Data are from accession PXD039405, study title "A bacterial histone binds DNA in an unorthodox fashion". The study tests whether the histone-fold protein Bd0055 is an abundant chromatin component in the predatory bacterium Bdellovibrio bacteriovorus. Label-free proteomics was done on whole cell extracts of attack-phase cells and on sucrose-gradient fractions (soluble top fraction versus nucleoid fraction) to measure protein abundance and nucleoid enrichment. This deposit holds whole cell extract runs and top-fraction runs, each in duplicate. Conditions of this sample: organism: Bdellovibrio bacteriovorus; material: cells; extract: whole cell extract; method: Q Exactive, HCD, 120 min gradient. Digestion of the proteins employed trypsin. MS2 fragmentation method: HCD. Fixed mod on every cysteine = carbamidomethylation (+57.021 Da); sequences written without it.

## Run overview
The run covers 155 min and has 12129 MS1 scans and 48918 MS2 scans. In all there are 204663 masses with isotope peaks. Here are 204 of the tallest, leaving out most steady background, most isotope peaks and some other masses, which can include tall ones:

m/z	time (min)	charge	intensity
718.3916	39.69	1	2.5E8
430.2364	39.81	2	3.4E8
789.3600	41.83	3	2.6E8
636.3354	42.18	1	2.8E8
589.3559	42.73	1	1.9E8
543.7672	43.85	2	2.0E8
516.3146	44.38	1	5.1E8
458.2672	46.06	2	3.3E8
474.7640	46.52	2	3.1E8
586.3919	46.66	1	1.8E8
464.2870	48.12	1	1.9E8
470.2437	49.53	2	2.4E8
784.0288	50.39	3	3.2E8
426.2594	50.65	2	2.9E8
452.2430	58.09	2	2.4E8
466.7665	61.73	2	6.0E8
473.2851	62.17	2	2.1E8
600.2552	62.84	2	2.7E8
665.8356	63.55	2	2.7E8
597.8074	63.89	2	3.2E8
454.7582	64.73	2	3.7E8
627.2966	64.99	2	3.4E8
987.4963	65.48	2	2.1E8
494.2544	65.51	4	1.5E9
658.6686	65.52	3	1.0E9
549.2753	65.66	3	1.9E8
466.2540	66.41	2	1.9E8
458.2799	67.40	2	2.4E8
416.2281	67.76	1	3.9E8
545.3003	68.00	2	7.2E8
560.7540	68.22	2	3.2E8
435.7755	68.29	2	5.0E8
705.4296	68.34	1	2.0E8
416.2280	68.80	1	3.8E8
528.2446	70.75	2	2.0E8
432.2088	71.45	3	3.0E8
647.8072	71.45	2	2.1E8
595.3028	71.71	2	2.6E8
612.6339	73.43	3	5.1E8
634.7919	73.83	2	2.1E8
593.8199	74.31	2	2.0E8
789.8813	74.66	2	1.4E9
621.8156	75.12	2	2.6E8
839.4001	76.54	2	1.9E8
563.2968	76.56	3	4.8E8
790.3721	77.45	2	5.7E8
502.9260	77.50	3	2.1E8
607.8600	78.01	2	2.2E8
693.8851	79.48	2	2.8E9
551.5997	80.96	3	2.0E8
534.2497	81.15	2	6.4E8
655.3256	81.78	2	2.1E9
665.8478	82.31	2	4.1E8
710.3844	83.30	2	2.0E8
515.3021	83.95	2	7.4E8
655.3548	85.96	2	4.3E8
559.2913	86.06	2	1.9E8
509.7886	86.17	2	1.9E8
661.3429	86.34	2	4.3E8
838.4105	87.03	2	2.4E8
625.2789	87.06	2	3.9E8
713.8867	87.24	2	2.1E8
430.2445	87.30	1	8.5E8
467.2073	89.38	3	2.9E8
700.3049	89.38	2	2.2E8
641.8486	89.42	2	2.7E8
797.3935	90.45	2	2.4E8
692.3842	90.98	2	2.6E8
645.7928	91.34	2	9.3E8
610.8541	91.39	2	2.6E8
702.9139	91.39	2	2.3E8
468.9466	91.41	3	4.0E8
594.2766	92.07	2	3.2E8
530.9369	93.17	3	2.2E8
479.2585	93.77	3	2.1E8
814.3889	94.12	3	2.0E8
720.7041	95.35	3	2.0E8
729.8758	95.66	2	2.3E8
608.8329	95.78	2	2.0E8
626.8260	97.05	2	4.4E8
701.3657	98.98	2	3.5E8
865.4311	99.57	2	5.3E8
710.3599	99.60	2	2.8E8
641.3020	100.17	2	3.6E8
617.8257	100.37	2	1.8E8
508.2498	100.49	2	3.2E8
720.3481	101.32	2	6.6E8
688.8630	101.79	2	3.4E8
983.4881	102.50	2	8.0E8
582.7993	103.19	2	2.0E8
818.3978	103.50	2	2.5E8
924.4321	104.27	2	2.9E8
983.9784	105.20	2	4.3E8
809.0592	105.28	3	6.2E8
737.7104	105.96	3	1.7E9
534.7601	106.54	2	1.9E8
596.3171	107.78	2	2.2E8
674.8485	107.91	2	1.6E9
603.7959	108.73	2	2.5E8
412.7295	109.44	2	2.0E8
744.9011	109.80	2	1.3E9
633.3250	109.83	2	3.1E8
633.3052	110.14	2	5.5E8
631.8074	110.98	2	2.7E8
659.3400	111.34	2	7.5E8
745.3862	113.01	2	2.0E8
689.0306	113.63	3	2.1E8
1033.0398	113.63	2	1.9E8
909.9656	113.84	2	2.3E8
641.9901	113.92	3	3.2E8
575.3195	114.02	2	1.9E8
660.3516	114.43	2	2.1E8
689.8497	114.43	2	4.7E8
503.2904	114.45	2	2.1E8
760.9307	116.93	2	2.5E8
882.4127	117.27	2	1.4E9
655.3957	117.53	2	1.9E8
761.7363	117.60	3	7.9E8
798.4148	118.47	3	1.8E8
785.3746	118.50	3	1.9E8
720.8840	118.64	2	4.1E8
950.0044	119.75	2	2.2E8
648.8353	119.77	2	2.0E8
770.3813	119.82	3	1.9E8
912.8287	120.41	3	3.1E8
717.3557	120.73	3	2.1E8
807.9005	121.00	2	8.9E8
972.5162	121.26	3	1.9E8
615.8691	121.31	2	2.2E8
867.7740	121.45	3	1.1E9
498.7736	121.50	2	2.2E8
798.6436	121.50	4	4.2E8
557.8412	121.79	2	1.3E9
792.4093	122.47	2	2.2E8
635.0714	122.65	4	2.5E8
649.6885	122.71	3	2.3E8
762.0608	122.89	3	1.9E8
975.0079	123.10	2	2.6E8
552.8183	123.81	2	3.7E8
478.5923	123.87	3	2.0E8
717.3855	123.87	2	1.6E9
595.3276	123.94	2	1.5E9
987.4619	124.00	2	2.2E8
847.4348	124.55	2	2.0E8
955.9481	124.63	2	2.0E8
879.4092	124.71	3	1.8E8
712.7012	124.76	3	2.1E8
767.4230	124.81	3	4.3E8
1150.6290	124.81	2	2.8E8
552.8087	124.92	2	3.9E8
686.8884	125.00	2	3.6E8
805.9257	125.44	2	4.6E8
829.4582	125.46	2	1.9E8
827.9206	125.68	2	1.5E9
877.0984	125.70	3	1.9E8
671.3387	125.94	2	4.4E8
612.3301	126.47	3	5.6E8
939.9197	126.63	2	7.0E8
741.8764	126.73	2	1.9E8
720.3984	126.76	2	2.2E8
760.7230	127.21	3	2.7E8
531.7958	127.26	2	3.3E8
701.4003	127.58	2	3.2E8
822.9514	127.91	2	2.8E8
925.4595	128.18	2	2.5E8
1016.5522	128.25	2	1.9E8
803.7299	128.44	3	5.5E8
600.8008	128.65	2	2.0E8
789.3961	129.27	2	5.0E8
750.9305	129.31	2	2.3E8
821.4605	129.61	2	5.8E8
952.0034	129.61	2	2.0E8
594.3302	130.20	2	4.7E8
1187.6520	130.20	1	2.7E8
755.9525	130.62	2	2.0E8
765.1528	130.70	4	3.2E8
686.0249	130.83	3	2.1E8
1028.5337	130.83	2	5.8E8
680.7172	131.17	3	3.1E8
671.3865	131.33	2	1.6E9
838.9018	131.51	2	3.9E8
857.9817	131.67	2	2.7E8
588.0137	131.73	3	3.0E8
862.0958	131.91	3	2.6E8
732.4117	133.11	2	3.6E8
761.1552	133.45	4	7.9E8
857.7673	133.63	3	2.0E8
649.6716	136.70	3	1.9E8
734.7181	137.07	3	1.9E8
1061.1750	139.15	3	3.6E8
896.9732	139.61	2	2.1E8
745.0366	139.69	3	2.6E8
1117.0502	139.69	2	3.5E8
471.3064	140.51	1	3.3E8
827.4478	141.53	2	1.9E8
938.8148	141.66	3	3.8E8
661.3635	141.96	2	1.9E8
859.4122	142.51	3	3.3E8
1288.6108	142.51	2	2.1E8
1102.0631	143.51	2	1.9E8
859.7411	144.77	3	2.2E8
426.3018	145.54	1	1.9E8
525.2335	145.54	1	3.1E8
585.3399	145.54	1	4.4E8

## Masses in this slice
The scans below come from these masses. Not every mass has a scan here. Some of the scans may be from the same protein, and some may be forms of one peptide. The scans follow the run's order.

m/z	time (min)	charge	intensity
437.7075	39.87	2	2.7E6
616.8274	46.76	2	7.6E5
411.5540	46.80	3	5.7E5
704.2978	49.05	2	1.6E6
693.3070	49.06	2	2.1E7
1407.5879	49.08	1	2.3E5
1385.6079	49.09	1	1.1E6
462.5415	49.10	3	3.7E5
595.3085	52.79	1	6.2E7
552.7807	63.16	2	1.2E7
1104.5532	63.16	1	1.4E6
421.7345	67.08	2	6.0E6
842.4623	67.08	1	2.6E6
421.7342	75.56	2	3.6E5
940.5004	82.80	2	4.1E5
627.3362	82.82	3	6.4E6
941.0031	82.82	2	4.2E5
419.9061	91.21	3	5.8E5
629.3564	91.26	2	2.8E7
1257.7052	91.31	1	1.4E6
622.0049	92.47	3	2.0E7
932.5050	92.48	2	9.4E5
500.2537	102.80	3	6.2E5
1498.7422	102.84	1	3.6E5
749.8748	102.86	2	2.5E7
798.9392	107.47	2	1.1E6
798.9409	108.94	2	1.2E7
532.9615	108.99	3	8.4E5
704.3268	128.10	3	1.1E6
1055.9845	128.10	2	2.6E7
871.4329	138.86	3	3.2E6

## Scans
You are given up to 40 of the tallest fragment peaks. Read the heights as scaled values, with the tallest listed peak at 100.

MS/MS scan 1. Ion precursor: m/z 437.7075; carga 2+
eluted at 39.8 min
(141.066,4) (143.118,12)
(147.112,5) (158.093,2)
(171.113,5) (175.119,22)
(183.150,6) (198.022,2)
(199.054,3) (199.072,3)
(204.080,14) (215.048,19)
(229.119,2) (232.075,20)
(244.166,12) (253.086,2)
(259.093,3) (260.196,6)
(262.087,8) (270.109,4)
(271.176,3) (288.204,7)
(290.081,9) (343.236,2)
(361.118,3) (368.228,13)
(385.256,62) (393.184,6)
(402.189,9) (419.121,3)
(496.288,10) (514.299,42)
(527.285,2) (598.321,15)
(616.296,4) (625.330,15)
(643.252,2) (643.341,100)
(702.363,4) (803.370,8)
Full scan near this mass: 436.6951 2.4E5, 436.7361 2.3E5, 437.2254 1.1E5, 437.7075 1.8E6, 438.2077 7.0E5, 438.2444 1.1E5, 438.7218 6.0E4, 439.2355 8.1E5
Top candidate: ACEEPIR (confidence 0.99)
Fragment assignments:
y(1)	175.119
y(2)	288.204
y(3)	385.256
y(4)	514.299
y(5)	643.341
y(6)	803.370
y(6) 2+	402.189
b(2)	232.075
b(3)	361.118
y(1)-NH3	158.093
y(2)-NH3	271.176
y(3)-NH3	368.228
y(4)-H2O	496.288
y(5)-H2O	625.330
y(6)-H2O 2+	393.184
a(2)	204.080
internal-EE	259.093
internal-CE-CO	262.087
internal-CE	290.081
internal-CEE	419.121

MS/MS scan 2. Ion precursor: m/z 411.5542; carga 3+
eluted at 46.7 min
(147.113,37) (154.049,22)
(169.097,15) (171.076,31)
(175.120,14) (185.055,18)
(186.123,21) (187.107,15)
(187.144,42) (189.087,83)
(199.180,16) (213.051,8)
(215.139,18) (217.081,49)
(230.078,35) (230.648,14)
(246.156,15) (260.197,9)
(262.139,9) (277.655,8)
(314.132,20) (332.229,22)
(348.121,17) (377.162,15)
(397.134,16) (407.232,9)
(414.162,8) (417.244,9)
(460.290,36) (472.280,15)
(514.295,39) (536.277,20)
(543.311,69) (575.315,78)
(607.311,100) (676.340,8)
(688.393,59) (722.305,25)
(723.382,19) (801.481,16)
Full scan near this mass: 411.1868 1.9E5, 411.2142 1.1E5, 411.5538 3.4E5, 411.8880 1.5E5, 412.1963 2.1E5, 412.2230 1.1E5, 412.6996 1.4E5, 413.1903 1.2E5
Top candidate: DNTTIIDGAGKK (confidence 0.99)
Fragment assignments:
y(1)	147.113
y(3)	332.229
y(5)	460.290
y(5) 2+	230.648
y(6)	575.315
y(7)	688.393
y(8)	801.481
b(2)	230.078
b(2)-NH3	213.051
b(4)-H2O	414.162

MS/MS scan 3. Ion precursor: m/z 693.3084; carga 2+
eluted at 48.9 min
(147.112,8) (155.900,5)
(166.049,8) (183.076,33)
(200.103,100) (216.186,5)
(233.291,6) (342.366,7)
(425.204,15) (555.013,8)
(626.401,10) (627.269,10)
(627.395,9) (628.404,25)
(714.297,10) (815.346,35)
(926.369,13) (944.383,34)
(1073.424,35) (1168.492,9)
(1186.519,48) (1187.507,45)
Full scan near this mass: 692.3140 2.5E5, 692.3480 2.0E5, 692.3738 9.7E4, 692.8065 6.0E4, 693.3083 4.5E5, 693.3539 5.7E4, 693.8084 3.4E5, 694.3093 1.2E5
Top candidate: AQIEETSSDYDK (confidence 0.99)
Fragment assignments:
y(1)	147.112
y(3)	425.204
y(5)	627.269
y(6)	714.297
y(7)	815.346
y(8)	944.383
y(9)	1073.424
y(10)	1186.519
b(2)	200.103
y(8)-H2O	926.369
y(10)-H2O	1168.492
b(2)-NH3	183.076

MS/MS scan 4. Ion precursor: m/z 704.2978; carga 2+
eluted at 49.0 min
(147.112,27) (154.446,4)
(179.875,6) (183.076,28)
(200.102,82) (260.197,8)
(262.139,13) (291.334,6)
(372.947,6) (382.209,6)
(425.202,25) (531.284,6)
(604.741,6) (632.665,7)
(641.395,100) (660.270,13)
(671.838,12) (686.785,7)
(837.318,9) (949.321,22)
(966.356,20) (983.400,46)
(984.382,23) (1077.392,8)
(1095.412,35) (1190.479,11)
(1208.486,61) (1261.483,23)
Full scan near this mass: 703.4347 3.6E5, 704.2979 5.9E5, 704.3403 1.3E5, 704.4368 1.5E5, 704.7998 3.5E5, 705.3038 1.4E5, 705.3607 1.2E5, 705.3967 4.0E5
Against scan 3, the neutral mass is about 21.98 Da heavier. Shared peaks include that scan's b(2), y(1) and y(3). Shifted by that mass: that scan's y(7) to 837.318, y(8) to 966.356, y(9) to 1095.412, y(10) to 1208.486.
Top candidate: AQIEETSSDYDK, carrying a sodium ion in place of a proton (+21.982 Da) at an undetermined site (confidence 0.90)
Fragment assignments:
y(1)	147.112
y(2)	262.139
y(3)	425.202
y(7)	837.318
y(8)	966.356
y(9)	1095.412
y(10)	1208.486
y(10) 2+	604.741
b(2)	200.102
b(9)	983.400
b(11)	1261.483
y(9)-H2O	1077.392
y(10)-H2O	1190.479
y(11)-NH3 2+	660.270
b(2)-NH3	183.076

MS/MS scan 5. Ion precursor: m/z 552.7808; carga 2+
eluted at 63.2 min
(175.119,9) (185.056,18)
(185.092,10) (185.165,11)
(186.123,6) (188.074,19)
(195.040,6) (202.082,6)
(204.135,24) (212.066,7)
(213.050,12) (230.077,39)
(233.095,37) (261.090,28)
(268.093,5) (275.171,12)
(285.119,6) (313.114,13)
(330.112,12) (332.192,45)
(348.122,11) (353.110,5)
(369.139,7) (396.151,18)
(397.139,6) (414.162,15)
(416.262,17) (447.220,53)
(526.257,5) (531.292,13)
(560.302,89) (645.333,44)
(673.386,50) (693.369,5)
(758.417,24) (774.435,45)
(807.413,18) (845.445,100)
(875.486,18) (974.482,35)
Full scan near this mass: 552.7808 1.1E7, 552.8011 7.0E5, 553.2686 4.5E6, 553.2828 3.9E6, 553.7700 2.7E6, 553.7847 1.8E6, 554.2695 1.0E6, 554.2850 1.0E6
Against scan 2, this peptide measures about 128.09 Da lighter. The peaks in common include that scan's b(2). Moved by the same mass: scan 2's y(3) to 204.135 (y(2) here), y(5) to 332.192 (y(4) here), y(6) to 447.220 (y(5) here), y(7) to 560.302 (y(6) here), y(8) to 673.386 (y(7) here).
Top candidate: DNTTIIDGAGK (confidence 0.99)
Fragment assignments:
y(2)	204.135
y(3)	275.171
y(4)	332.192
y(5)	447.220
y(6)	560.302
y(7)	673.386
y(8)	774.435
y(9)	875.486
b(2)	230.077
y(2)-H2O	186.123
b(2)-H2O	212.066
b(2)-NH3	213.050
b(3)-H2O	313.114
b(4)-H2O	414.162
a(2)	202.082
Likely co-fragmented peptide: MESINDQIR, 2+, precursor 553.27. Ions: y(1) 175.119, b(2) 261.090, b(3) 348.122, y(3) 416.262, y(5) 645.333, y(6) 758.417, y(7) 845.445, y(8) 974.482

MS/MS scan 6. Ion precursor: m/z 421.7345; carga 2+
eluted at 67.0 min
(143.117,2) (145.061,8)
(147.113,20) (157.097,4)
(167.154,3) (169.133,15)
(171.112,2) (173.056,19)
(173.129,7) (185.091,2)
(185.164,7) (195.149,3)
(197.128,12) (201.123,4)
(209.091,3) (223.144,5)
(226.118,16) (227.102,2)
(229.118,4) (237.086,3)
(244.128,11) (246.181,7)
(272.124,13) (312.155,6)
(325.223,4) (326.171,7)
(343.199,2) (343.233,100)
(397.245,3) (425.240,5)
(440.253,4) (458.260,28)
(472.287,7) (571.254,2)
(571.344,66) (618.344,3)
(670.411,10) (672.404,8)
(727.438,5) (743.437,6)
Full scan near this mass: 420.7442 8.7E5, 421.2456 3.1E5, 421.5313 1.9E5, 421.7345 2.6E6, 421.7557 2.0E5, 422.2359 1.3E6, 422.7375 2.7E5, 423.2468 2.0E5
Top candidate: DGVIDPVK (confidence 0.99)
Fragment assignments:
y(1)	147.113
y(2)	246.181
y(3)	343.233
y(4)	458.260
y(5)	571.344
y(6)	670.411
y(7)	727.438
b(2)	173.056
b(3)	272.124
y(3)-H2O	325.223
y(4)-H2O	440.253
a(2)	145.061
a(3)	244.128
internal-GV	157.097
internal-PV-CO	169.133
internal-PV	197.128
internal-ID-CO	201.123
internal-ID	229.118
internal-DPV	312.155
internal-IDP	326.171
internal-VIDP	425.240

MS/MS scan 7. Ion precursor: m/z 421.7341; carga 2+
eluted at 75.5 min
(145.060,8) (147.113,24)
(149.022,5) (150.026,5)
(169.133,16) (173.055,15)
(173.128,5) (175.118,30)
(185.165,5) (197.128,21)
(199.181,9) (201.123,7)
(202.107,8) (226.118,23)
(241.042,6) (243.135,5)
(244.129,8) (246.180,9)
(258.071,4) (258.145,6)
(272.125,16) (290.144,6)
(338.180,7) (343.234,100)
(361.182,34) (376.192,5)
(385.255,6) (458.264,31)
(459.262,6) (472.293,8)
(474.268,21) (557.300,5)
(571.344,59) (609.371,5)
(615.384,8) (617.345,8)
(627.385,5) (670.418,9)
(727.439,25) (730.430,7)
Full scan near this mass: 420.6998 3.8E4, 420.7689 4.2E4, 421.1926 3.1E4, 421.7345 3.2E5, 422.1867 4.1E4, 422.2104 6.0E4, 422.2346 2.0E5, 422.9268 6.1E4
The same precursor as scan 6, but 9 min later. Recurring here: that scan's b(3), y(1), y(2), y(3), y(4), y(5), y(6) and y(7).
Top candidate: DGVIDPVK (confidence 0.99)
Fragment assignments:
y(1)	147.113
y(2)	246.180
y(3)	343.234
y(4)	458.264
y(5)	571.344
y(6)	670.418
y(7)	727.439
b(2)	173.055
b(3)	272.125
a(2)	145.060
a(3)	244.129
internal-PV-CO	169.133
internal-PV	197.128

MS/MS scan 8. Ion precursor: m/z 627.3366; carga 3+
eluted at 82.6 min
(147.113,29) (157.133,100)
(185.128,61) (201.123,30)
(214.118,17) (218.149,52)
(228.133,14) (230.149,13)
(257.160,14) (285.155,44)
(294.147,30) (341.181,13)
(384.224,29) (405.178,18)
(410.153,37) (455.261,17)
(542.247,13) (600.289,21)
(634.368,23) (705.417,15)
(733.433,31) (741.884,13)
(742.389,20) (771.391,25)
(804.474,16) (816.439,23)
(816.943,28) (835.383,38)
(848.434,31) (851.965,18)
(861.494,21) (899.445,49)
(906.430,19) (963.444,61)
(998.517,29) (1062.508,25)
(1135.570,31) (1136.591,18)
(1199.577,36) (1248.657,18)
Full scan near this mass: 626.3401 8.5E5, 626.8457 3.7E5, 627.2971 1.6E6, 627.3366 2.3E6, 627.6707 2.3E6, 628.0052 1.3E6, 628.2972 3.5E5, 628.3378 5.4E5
Top candidate: LAGGVAVIHVGAPSEVEM[Oxidation]K (confidence 0.99)
Fragment assignments:
y(1)	147.113
y(2)	294.147
y(7)	835.383
y(8)	906.430
y(9)	963.444
y(10)	1062.508
y(11)	1199.577
y(11) 2+	600.289
y(14) 2+	741.884
y(17) 2+	848.434
b(2)	185.128
y(2)-CH4SO	230.149
y(3)-H2O	405.178
y(7)-CH4SO	771.391
y(9)-CH4SO	899.445
y(10)-CH4SO	998.517
y(11)-CH4SO	1135.570
y(12)-CH4SO	1248.657
y(17)-CH4SO 2+	816.439
a(2)	157.133
internal-GGV	214.118
internal-GVA	228.133
internal-AGGV	285.155
internal-PSEVE	542.247
y(14) 2+ iso1	742.389
y(17)-CH4SO 2+ iso1	816.943

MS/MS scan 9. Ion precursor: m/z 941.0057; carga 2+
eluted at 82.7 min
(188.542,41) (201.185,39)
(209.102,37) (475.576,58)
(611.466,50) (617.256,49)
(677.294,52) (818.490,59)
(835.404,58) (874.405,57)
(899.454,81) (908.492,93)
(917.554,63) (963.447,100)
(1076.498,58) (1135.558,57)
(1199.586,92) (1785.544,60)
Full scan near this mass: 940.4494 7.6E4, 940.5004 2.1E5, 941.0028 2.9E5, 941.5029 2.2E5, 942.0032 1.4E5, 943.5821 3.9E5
Top candidate: LAGGVAVIHVGAPSEVEM[Oxidation]K picked at isotope +1 (confidence 0.60)
Fragment assignments:
y(9)	963.447
y(11)	1199.586
b(9)	818.490
b(10)	917.554

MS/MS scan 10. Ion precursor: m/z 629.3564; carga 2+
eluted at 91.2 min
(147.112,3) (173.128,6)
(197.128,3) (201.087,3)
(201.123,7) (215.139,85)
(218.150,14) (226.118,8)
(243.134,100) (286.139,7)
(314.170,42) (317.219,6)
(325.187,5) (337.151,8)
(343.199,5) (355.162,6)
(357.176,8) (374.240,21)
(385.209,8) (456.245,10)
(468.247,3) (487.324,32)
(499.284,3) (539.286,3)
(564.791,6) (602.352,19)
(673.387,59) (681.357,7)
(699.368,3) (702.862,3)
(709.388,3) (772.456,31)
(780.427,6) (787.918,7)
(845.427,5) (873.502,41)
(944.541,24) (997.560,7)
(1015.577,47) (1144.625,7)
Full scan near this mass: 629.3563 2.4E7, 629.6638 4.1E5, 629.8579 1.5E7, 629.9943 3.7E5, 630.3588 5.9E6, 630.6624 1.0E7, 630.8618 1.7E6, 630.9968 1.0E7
Top candidate: LEAATVADLGVAK (confidence 0.99)
Fragment assignments:
y(1)	147.112
y(2)	218.150
y(3)	317.219
y(4)	374.240
y(5)	487.324
y(6)	602.352
y(7)	673.387
y(8)	772.456
y(9)	873.502
y(10)	944.541
y(11)	1015.577
y(12)	1144.625
b(2)	243.134
b(3)	314.170
b(4)	385.209
y(2)-NH3	201.123
y(11)-H2O	997.560
y(11)-H2O 2+	499.284
b(5)-H2O	468.247
a(2)	215.139
internal-EA	201.087
internal-VAD	286.139
internal-AATV	343.199
internal-ADLG	357.176

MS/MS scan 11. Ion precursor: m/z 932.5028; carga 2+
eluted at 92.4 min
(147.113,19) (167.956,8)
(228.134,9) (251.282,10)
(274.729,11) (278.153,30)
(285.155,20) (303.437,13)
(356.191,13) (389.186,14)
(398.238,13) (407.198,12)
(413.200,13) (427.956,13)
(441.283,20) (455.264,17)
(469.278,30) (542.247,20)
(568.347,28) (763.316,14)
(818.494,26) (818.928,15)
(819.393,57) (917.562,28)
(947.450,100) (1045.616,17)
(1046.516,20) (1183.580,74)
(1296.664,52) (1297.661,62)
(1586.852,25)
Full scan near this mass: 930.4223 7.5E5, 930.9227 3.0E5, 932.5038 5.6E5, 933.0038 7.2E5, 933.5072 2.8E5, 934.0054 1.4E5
Against scan 8, the neutral mass is about 16.00 Da lighter. The peaks in common include that scan's y(1). Shifted by that mass: that scan's y(2) to 278.153, y(7) to 819.393, y(9) to 947.450, y(10) to 1046.516, y(11) to 1183.580.
Top candidate: LAGGVAVIHVGAPSEVEMK (confidence 0.99)
Fragment assignments:
y(1)	147.113
y(2)	278.153
y(3)	407.198
y(7)	819.393
y(9)	947.450
y(10)	1046.516
y(11)	1183.580
y(12)	1296.664
b(5)	398.238
b(6)	469.278
b(7)	568.347
b(9)	818.494
b(10)	917.562
b(12)	1045.616
b(17)	1586.852
y(3)-H2O	389.186
a(6)	441.283
internal-GVA	228.134
internal-AGGV	285.155
internal-PSEVE	542.247
y(12) iso1	1297.661

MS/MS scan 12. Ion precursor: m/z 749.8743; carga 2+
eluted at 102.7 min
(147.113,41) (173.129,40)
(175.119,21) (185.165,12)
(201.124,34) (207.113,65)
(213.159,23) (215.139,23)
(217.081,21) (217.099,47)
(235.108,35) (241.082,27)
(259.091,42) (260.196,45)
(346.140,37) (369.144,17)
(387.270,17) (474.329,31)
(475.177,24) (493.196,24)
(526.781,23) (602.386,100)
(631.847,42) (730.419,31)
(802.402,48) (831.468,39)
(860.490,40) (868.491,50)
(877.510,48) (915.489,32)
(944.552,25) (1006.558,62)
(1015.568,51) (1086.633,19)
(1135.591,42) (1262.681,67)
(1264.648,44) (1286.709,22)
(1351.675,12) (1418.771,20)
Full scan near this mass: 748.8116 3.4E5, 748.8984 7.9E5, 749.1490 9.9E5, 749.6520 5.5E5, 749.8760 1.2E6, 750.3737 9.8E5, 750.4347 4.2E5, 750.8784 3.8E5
Top candidate: FSEEEQFGATIIK (confidence 0.99)
Fragment assignments:
y(1)	147.113
y(2)	260.196
y(4)	474.329
y(6)	602.386
y(8)	877.510
y(9)	1006.558
y(10)	1135.591
y(11)	1264.648
y(12)	1351.675
b(2)	235.108
b(4)	493.196
y(8)-NH3	860.490
b(2)-H2O	217.099
b(3)-H2O	346.140
b(4)-H2O	475.177
a(2)	207.113
internal-TI	215.139
internal-SE	217.081
internal-EE-H2O	241.082
internal-EE	259.091

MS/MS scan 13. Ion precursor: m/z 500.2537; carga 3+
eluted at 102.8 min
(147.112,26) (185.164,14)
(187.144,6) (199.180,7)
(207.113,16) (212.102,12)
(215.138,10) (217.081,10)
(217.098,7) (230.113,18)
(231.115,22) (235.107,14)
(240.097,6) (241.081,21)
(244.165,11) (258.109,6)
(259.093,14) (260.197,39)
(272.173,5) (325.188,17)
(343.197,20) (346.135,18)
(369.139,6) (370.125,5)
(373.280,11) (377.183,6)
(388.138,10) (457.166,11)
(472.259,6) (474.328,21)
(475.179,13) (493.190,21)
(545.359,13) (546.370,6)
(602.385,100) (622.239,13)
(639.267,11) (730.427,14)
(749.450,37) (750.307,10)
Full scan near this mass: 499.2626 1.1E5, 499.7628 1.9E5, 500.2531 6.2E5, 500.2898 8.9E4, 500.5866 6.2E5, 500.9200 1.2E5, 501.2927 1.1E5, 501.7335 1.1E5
The same neutral mass as scan 12, at another charge and at about the same time. Shared peaks include that scan's b(2), b(4), y(1), y(2), y(4) and y(6).
Top candidate: FSEEEQFGATIIK (confidence 0.99)
Fragment assignments:
y(1)	147.112
y(2)	260.197
y(3)	373.280
y(3) 2+	187.144
y(4)	474.328
y(5)	545.359
y(6)	602.385
y(7)	749.450
b(2)	235.107
b(4)	493.190
b(5)	622.239
b(2)-H2O	217.098
b(3)-H2O	346.135
b(4)-H2O	475.179
a(2)	207.113
internal-GAT-H2O	212.102
internal-TI	215.138
internal-SE	217.081
internal-GAT	230.113
internal-EQ-H2O	240.097
internal-EE-H2O	241.081
internal-EQ	258.109
internal-EE	259.093
internal-GATI	343.197
internal-FGAT	377.183

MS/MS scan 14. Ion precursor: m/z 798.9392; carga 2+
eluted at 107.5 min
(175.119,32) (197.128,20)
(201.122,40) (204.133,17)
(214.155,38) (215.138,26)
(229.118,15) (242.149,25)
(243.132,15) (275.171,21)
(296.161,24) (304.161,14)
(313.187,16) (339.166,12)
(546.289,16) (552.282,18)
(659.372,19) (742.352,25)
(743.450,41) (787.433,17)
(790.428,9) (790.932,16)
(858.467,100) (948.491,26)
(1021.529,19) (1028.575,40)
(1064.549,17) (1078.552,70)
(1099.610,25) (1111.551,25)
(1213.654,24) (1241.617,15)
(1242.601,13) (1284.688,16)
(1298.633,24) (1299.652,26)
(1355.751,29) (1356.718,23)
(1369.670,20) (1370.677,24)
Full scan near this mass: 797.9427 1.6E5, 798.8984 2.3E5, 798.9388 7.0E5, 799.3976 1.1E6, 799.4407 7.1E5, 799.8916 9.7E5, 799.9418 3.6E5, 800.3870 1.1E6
Top candidate: QIAANAGLDGAIVLDR (confidence 0.99)
Fragment assignments:
y(1)	175.119
y(8)	858.467
y(10)	1028.575
y(11)	1099.610
y(12)	1213.654
y(13)	1284.688
b(2)	242.149
b(3)	313.187
b(3)-NH3	296.161
b(6)-NH3	552.282
b(12)-NH3	1078.552
a(2)	214.155
prec-NH3 2+	790.428
prec-NH3 2+ iso1	790.932
Likely co-fragmented peptide: EVAGYGYAQIIEER, 2+, precursor 799.40. Ions: b(2) 229.118, y(2) 304.161, y(4) 546.289, y(5) 659.372, y(6) 787.433, y(8) 1021.529, y(10) 1241.617, y(11) 1298.633, y(12) 1369.670

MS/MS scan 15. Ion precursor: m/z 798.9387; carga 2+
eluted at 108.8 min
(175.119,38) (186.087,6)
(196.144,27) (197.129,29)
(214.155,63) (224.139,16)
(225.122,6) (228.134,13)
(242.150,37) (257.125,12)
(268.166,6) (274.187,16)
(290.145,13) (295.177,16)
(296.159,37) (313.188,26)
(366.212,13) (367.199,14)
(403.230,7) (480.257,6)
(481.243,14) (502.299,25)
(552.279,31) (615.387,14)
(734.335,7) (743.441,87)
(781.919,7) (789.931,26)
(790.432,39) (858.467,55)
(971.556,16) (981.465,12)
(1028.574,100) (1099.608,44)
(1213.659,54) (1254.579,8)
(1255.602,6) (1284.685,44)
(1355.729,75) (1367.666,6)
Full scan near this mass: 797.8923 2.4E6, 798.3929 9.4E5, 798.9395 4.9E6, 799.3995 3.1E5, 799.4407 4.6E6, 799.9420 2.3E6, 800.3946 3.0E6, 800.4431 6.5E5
Same precursor as scan 14. Shared peaks include scan 14's b(2), b(3), y(1), y(8), y(10), y(11), y(12) and y(13).
Top candidate: QIAANAGLDGAIVLDR (confidence 0.99)
Fragment assignments:
y(1)	175.119
y(2)	290.145
y(3)	403.230
y(4)	502.299
y(5)	615.387
y(7)	743.441
y(8)	858.467
y(9)	971.556
y(10)	1028.574
y(11)	1099.608
y(12)	1213.659
y(13)	1284.685
y(14)	1355.729
b(2)	242.150
b(3)	313.188
b(2)-H2O	224.139
b(2)-NH3	225.122
b(3)-H2O	295.177
b(3)-NH3	296.159
b(4)-H2O	366.212
b(4)-NH3	367.199
b(5)-H2O	480.257
b(5)-NH3	481.243
b(6)-NH3	552.279
a(2)	214.155
prec-H2O 2+	789.931
prec-NH3 2+	790.432
internal-AN	186.087
internal-AAN	257.125

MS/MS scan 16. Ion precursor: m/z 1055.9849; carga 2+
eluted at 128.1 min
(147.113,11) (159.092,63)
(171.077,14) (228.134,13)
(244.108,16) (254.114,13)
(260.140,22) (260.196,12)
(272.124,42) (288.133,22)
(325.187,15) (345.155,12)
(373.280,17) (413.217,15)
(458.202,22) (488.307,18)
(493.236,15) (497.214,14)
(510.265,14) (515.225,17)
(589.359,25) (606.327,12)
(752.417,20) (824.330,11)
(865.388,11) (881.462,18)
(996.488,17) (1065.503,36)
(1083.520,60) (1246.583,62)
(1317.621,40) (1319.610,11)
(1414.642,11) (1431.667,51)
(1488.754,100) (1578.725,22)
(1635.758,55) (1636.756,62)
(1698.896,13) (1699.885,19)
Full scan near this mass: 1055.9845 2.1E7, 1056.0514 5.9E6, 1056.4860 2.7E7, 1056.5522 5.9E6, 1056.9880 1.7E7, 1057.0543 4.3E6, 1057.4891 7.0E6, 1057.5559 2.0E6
Top candidate: STTWGFNAYSDEYTDLIK (confidence 0.99)
Fragment assignments:
y(1)	147.113
y(2)	260.196
y(3)	373.280
y(4)	488.307
y(5)	589.359
y(6)	752.417
y(7)	881.462
y(8)	996.488
y(9)	1083.520
y(10)	1246.583
y(11)	1317.621
y(12)	1431.667
y(13)	1578.725
y(14)	1635.758
b(8)	865.388
y(9)-H2O	1065.503
y(12)-NH3	1414.642
b(2)-H2O	171.077
b(3)-H2O	272.124
b(4)-H2O	458.202
b(5)-H2O	515.225
internal-WG	244.108
internal-TW-CO	260.140
internal-TW	288.133
internal-TWG	345.155
immonium W	159.092
y(14) iso1	1636.756
Likely co-fragmented peptide: LNANPIPVQVPIGMEDTFR, 2+, precursor 1056.05. Ions: b(2) 228.134, b(4) 413.217, b(5) 510.265, y(13) 1488.754, y(15) 1698.896

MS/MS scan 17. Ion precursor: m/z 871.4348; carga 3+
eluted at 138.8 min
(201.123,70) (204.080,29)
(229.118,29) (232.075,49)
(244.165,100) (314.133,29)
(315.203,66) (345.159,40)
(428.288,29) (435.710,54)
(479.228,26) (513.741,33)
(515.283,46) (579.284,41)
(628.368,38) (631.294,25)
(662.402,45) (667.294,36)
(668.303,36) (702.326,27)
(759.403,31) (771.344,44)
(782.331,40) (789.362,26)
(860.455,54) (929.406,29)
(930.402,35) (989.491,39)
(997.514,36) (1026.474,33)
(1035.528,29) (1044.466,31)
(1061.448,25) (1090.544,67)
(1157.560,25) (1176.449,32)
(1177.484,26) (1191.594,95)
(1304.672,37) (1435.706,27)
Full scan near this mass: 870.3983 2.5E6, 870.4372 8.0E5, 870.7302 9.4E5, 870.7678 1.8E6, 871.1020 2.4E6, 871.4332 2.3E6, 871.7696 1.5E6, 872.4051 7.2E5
Top candidate: CALTNAASVSSLMLTTETMIAEAPK picked at isotope +2 (confidence 0.99)
Fragment assignments:
y(2)	244.165
y(3)	315.203
y(5)	515.283
y(6)	628.368
y(7)	759.403
y(8)	860.455
y(9)	989.491
y(10)	1090.544
y(11)	1191.594
y(12)	1304.672
y(13)	1435.706
b(2)	232.075
b(3)	345.159
b(6)	631.294
b(7)	702.326
b(8)	789.362
b(8)-H2O	771.344
b(12)-H2O	1157.560
a(2)	204.080
internal-SL	201.123

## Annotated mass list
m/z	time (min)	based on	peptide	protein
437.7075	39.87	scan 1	ACEEPIR	groEL
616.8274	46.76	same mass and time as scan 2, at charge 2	DNTTIIDGAGKK	groEL
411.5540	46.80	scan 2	DNTTIIDGAGKK	groEL
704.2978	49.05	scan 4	AQIEETSSDYDK with a sodium ion in place of a proton (+21.982 Da); the site is not settled	groEL
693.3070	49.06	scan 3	AQIEETSSDYDK	groEL
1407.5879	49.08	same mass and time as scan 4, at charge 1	AQIEETSSDYDK + a sodium ion in place of a proton (+21.982 Da) (site open)	groEL
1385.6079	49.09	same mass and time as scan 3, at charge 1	AQIEETSSDYDK	groEL
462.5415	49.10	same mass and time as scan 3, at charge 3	AQIEETSSDYDK	groEL
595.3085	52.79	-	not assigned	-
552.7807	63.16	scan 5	DNTTIIDGAGK	groEL
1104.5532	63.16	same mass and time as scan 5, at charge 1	DNTTIIDGAGK	groEL
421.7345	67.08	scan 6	DGVIDPVK	groEL
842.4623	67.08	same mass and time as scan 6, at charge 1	DGVIDPVK	groEL
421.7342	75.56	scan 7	DGVIDPVK	groEL
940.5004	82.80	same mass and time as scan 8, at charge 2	LAGGVAVIHVGAPSEVEM[Oxidation]K	groEL
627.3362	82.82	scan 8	LAGGVAVIHVGAPSEVEM[Oxidation]K	groEL
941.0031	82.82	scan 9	LAGGVAVIHVGAPSEVEM[Oxidation]K picked at isotope +1 (uncertain)	groEL, if the peptide is right
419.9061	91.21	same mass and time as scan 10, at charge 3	LEAATVADLGVAK	groEL
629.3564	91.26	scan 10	LEAATVADLGVAK	groEL
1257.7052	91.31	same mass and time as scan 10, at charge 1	LEAATVADLGVAK	groEL
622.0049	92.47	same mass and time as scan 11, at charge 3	LAGGVAVIHVGAPSEVEMK	groEL
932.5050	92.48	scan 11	LAGGVAVIHVGAPSEVEMK	groEL
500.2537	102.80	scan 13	FSEEEQFGATIIK	groEL
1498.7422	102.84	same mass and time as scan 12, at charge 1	FSEEEQFGATIIK	groEL
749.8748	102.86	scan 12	FSEEEQFGATIIK	groEL
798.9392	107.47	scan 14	QIAANAGLDGAIVLDR	groEL
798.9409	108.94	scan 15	QIAANAGLDGAIVLDR	groEL
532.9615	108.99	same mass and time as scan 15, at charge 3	QIAANAGLDGAIVLDR	groEL
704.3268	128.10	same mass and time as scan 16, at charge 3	STTWGFNAYSDEYTDLIK	groEL
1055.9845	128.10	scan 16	STTWGFNAYSDEYTDLIK	groEL
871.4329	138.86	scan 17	CALTNAASVSSLMLTTETMIAEAPK picked at isotope +2	groEL

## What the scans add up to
- Scans 1, 2, 3, 4, 5, 6, 7, 8, 10, 11, 12, 13, 14, 15, 16 and 17: 11 peptides of Chaperonin GroEL (groEL, Q6MRI1). These scans cover residues 308-320, 327-338, 350-361, 371-389, 430-442, 444-466, 472-497 and 501-525 of its 546 residues. Scan 9 may belong here too.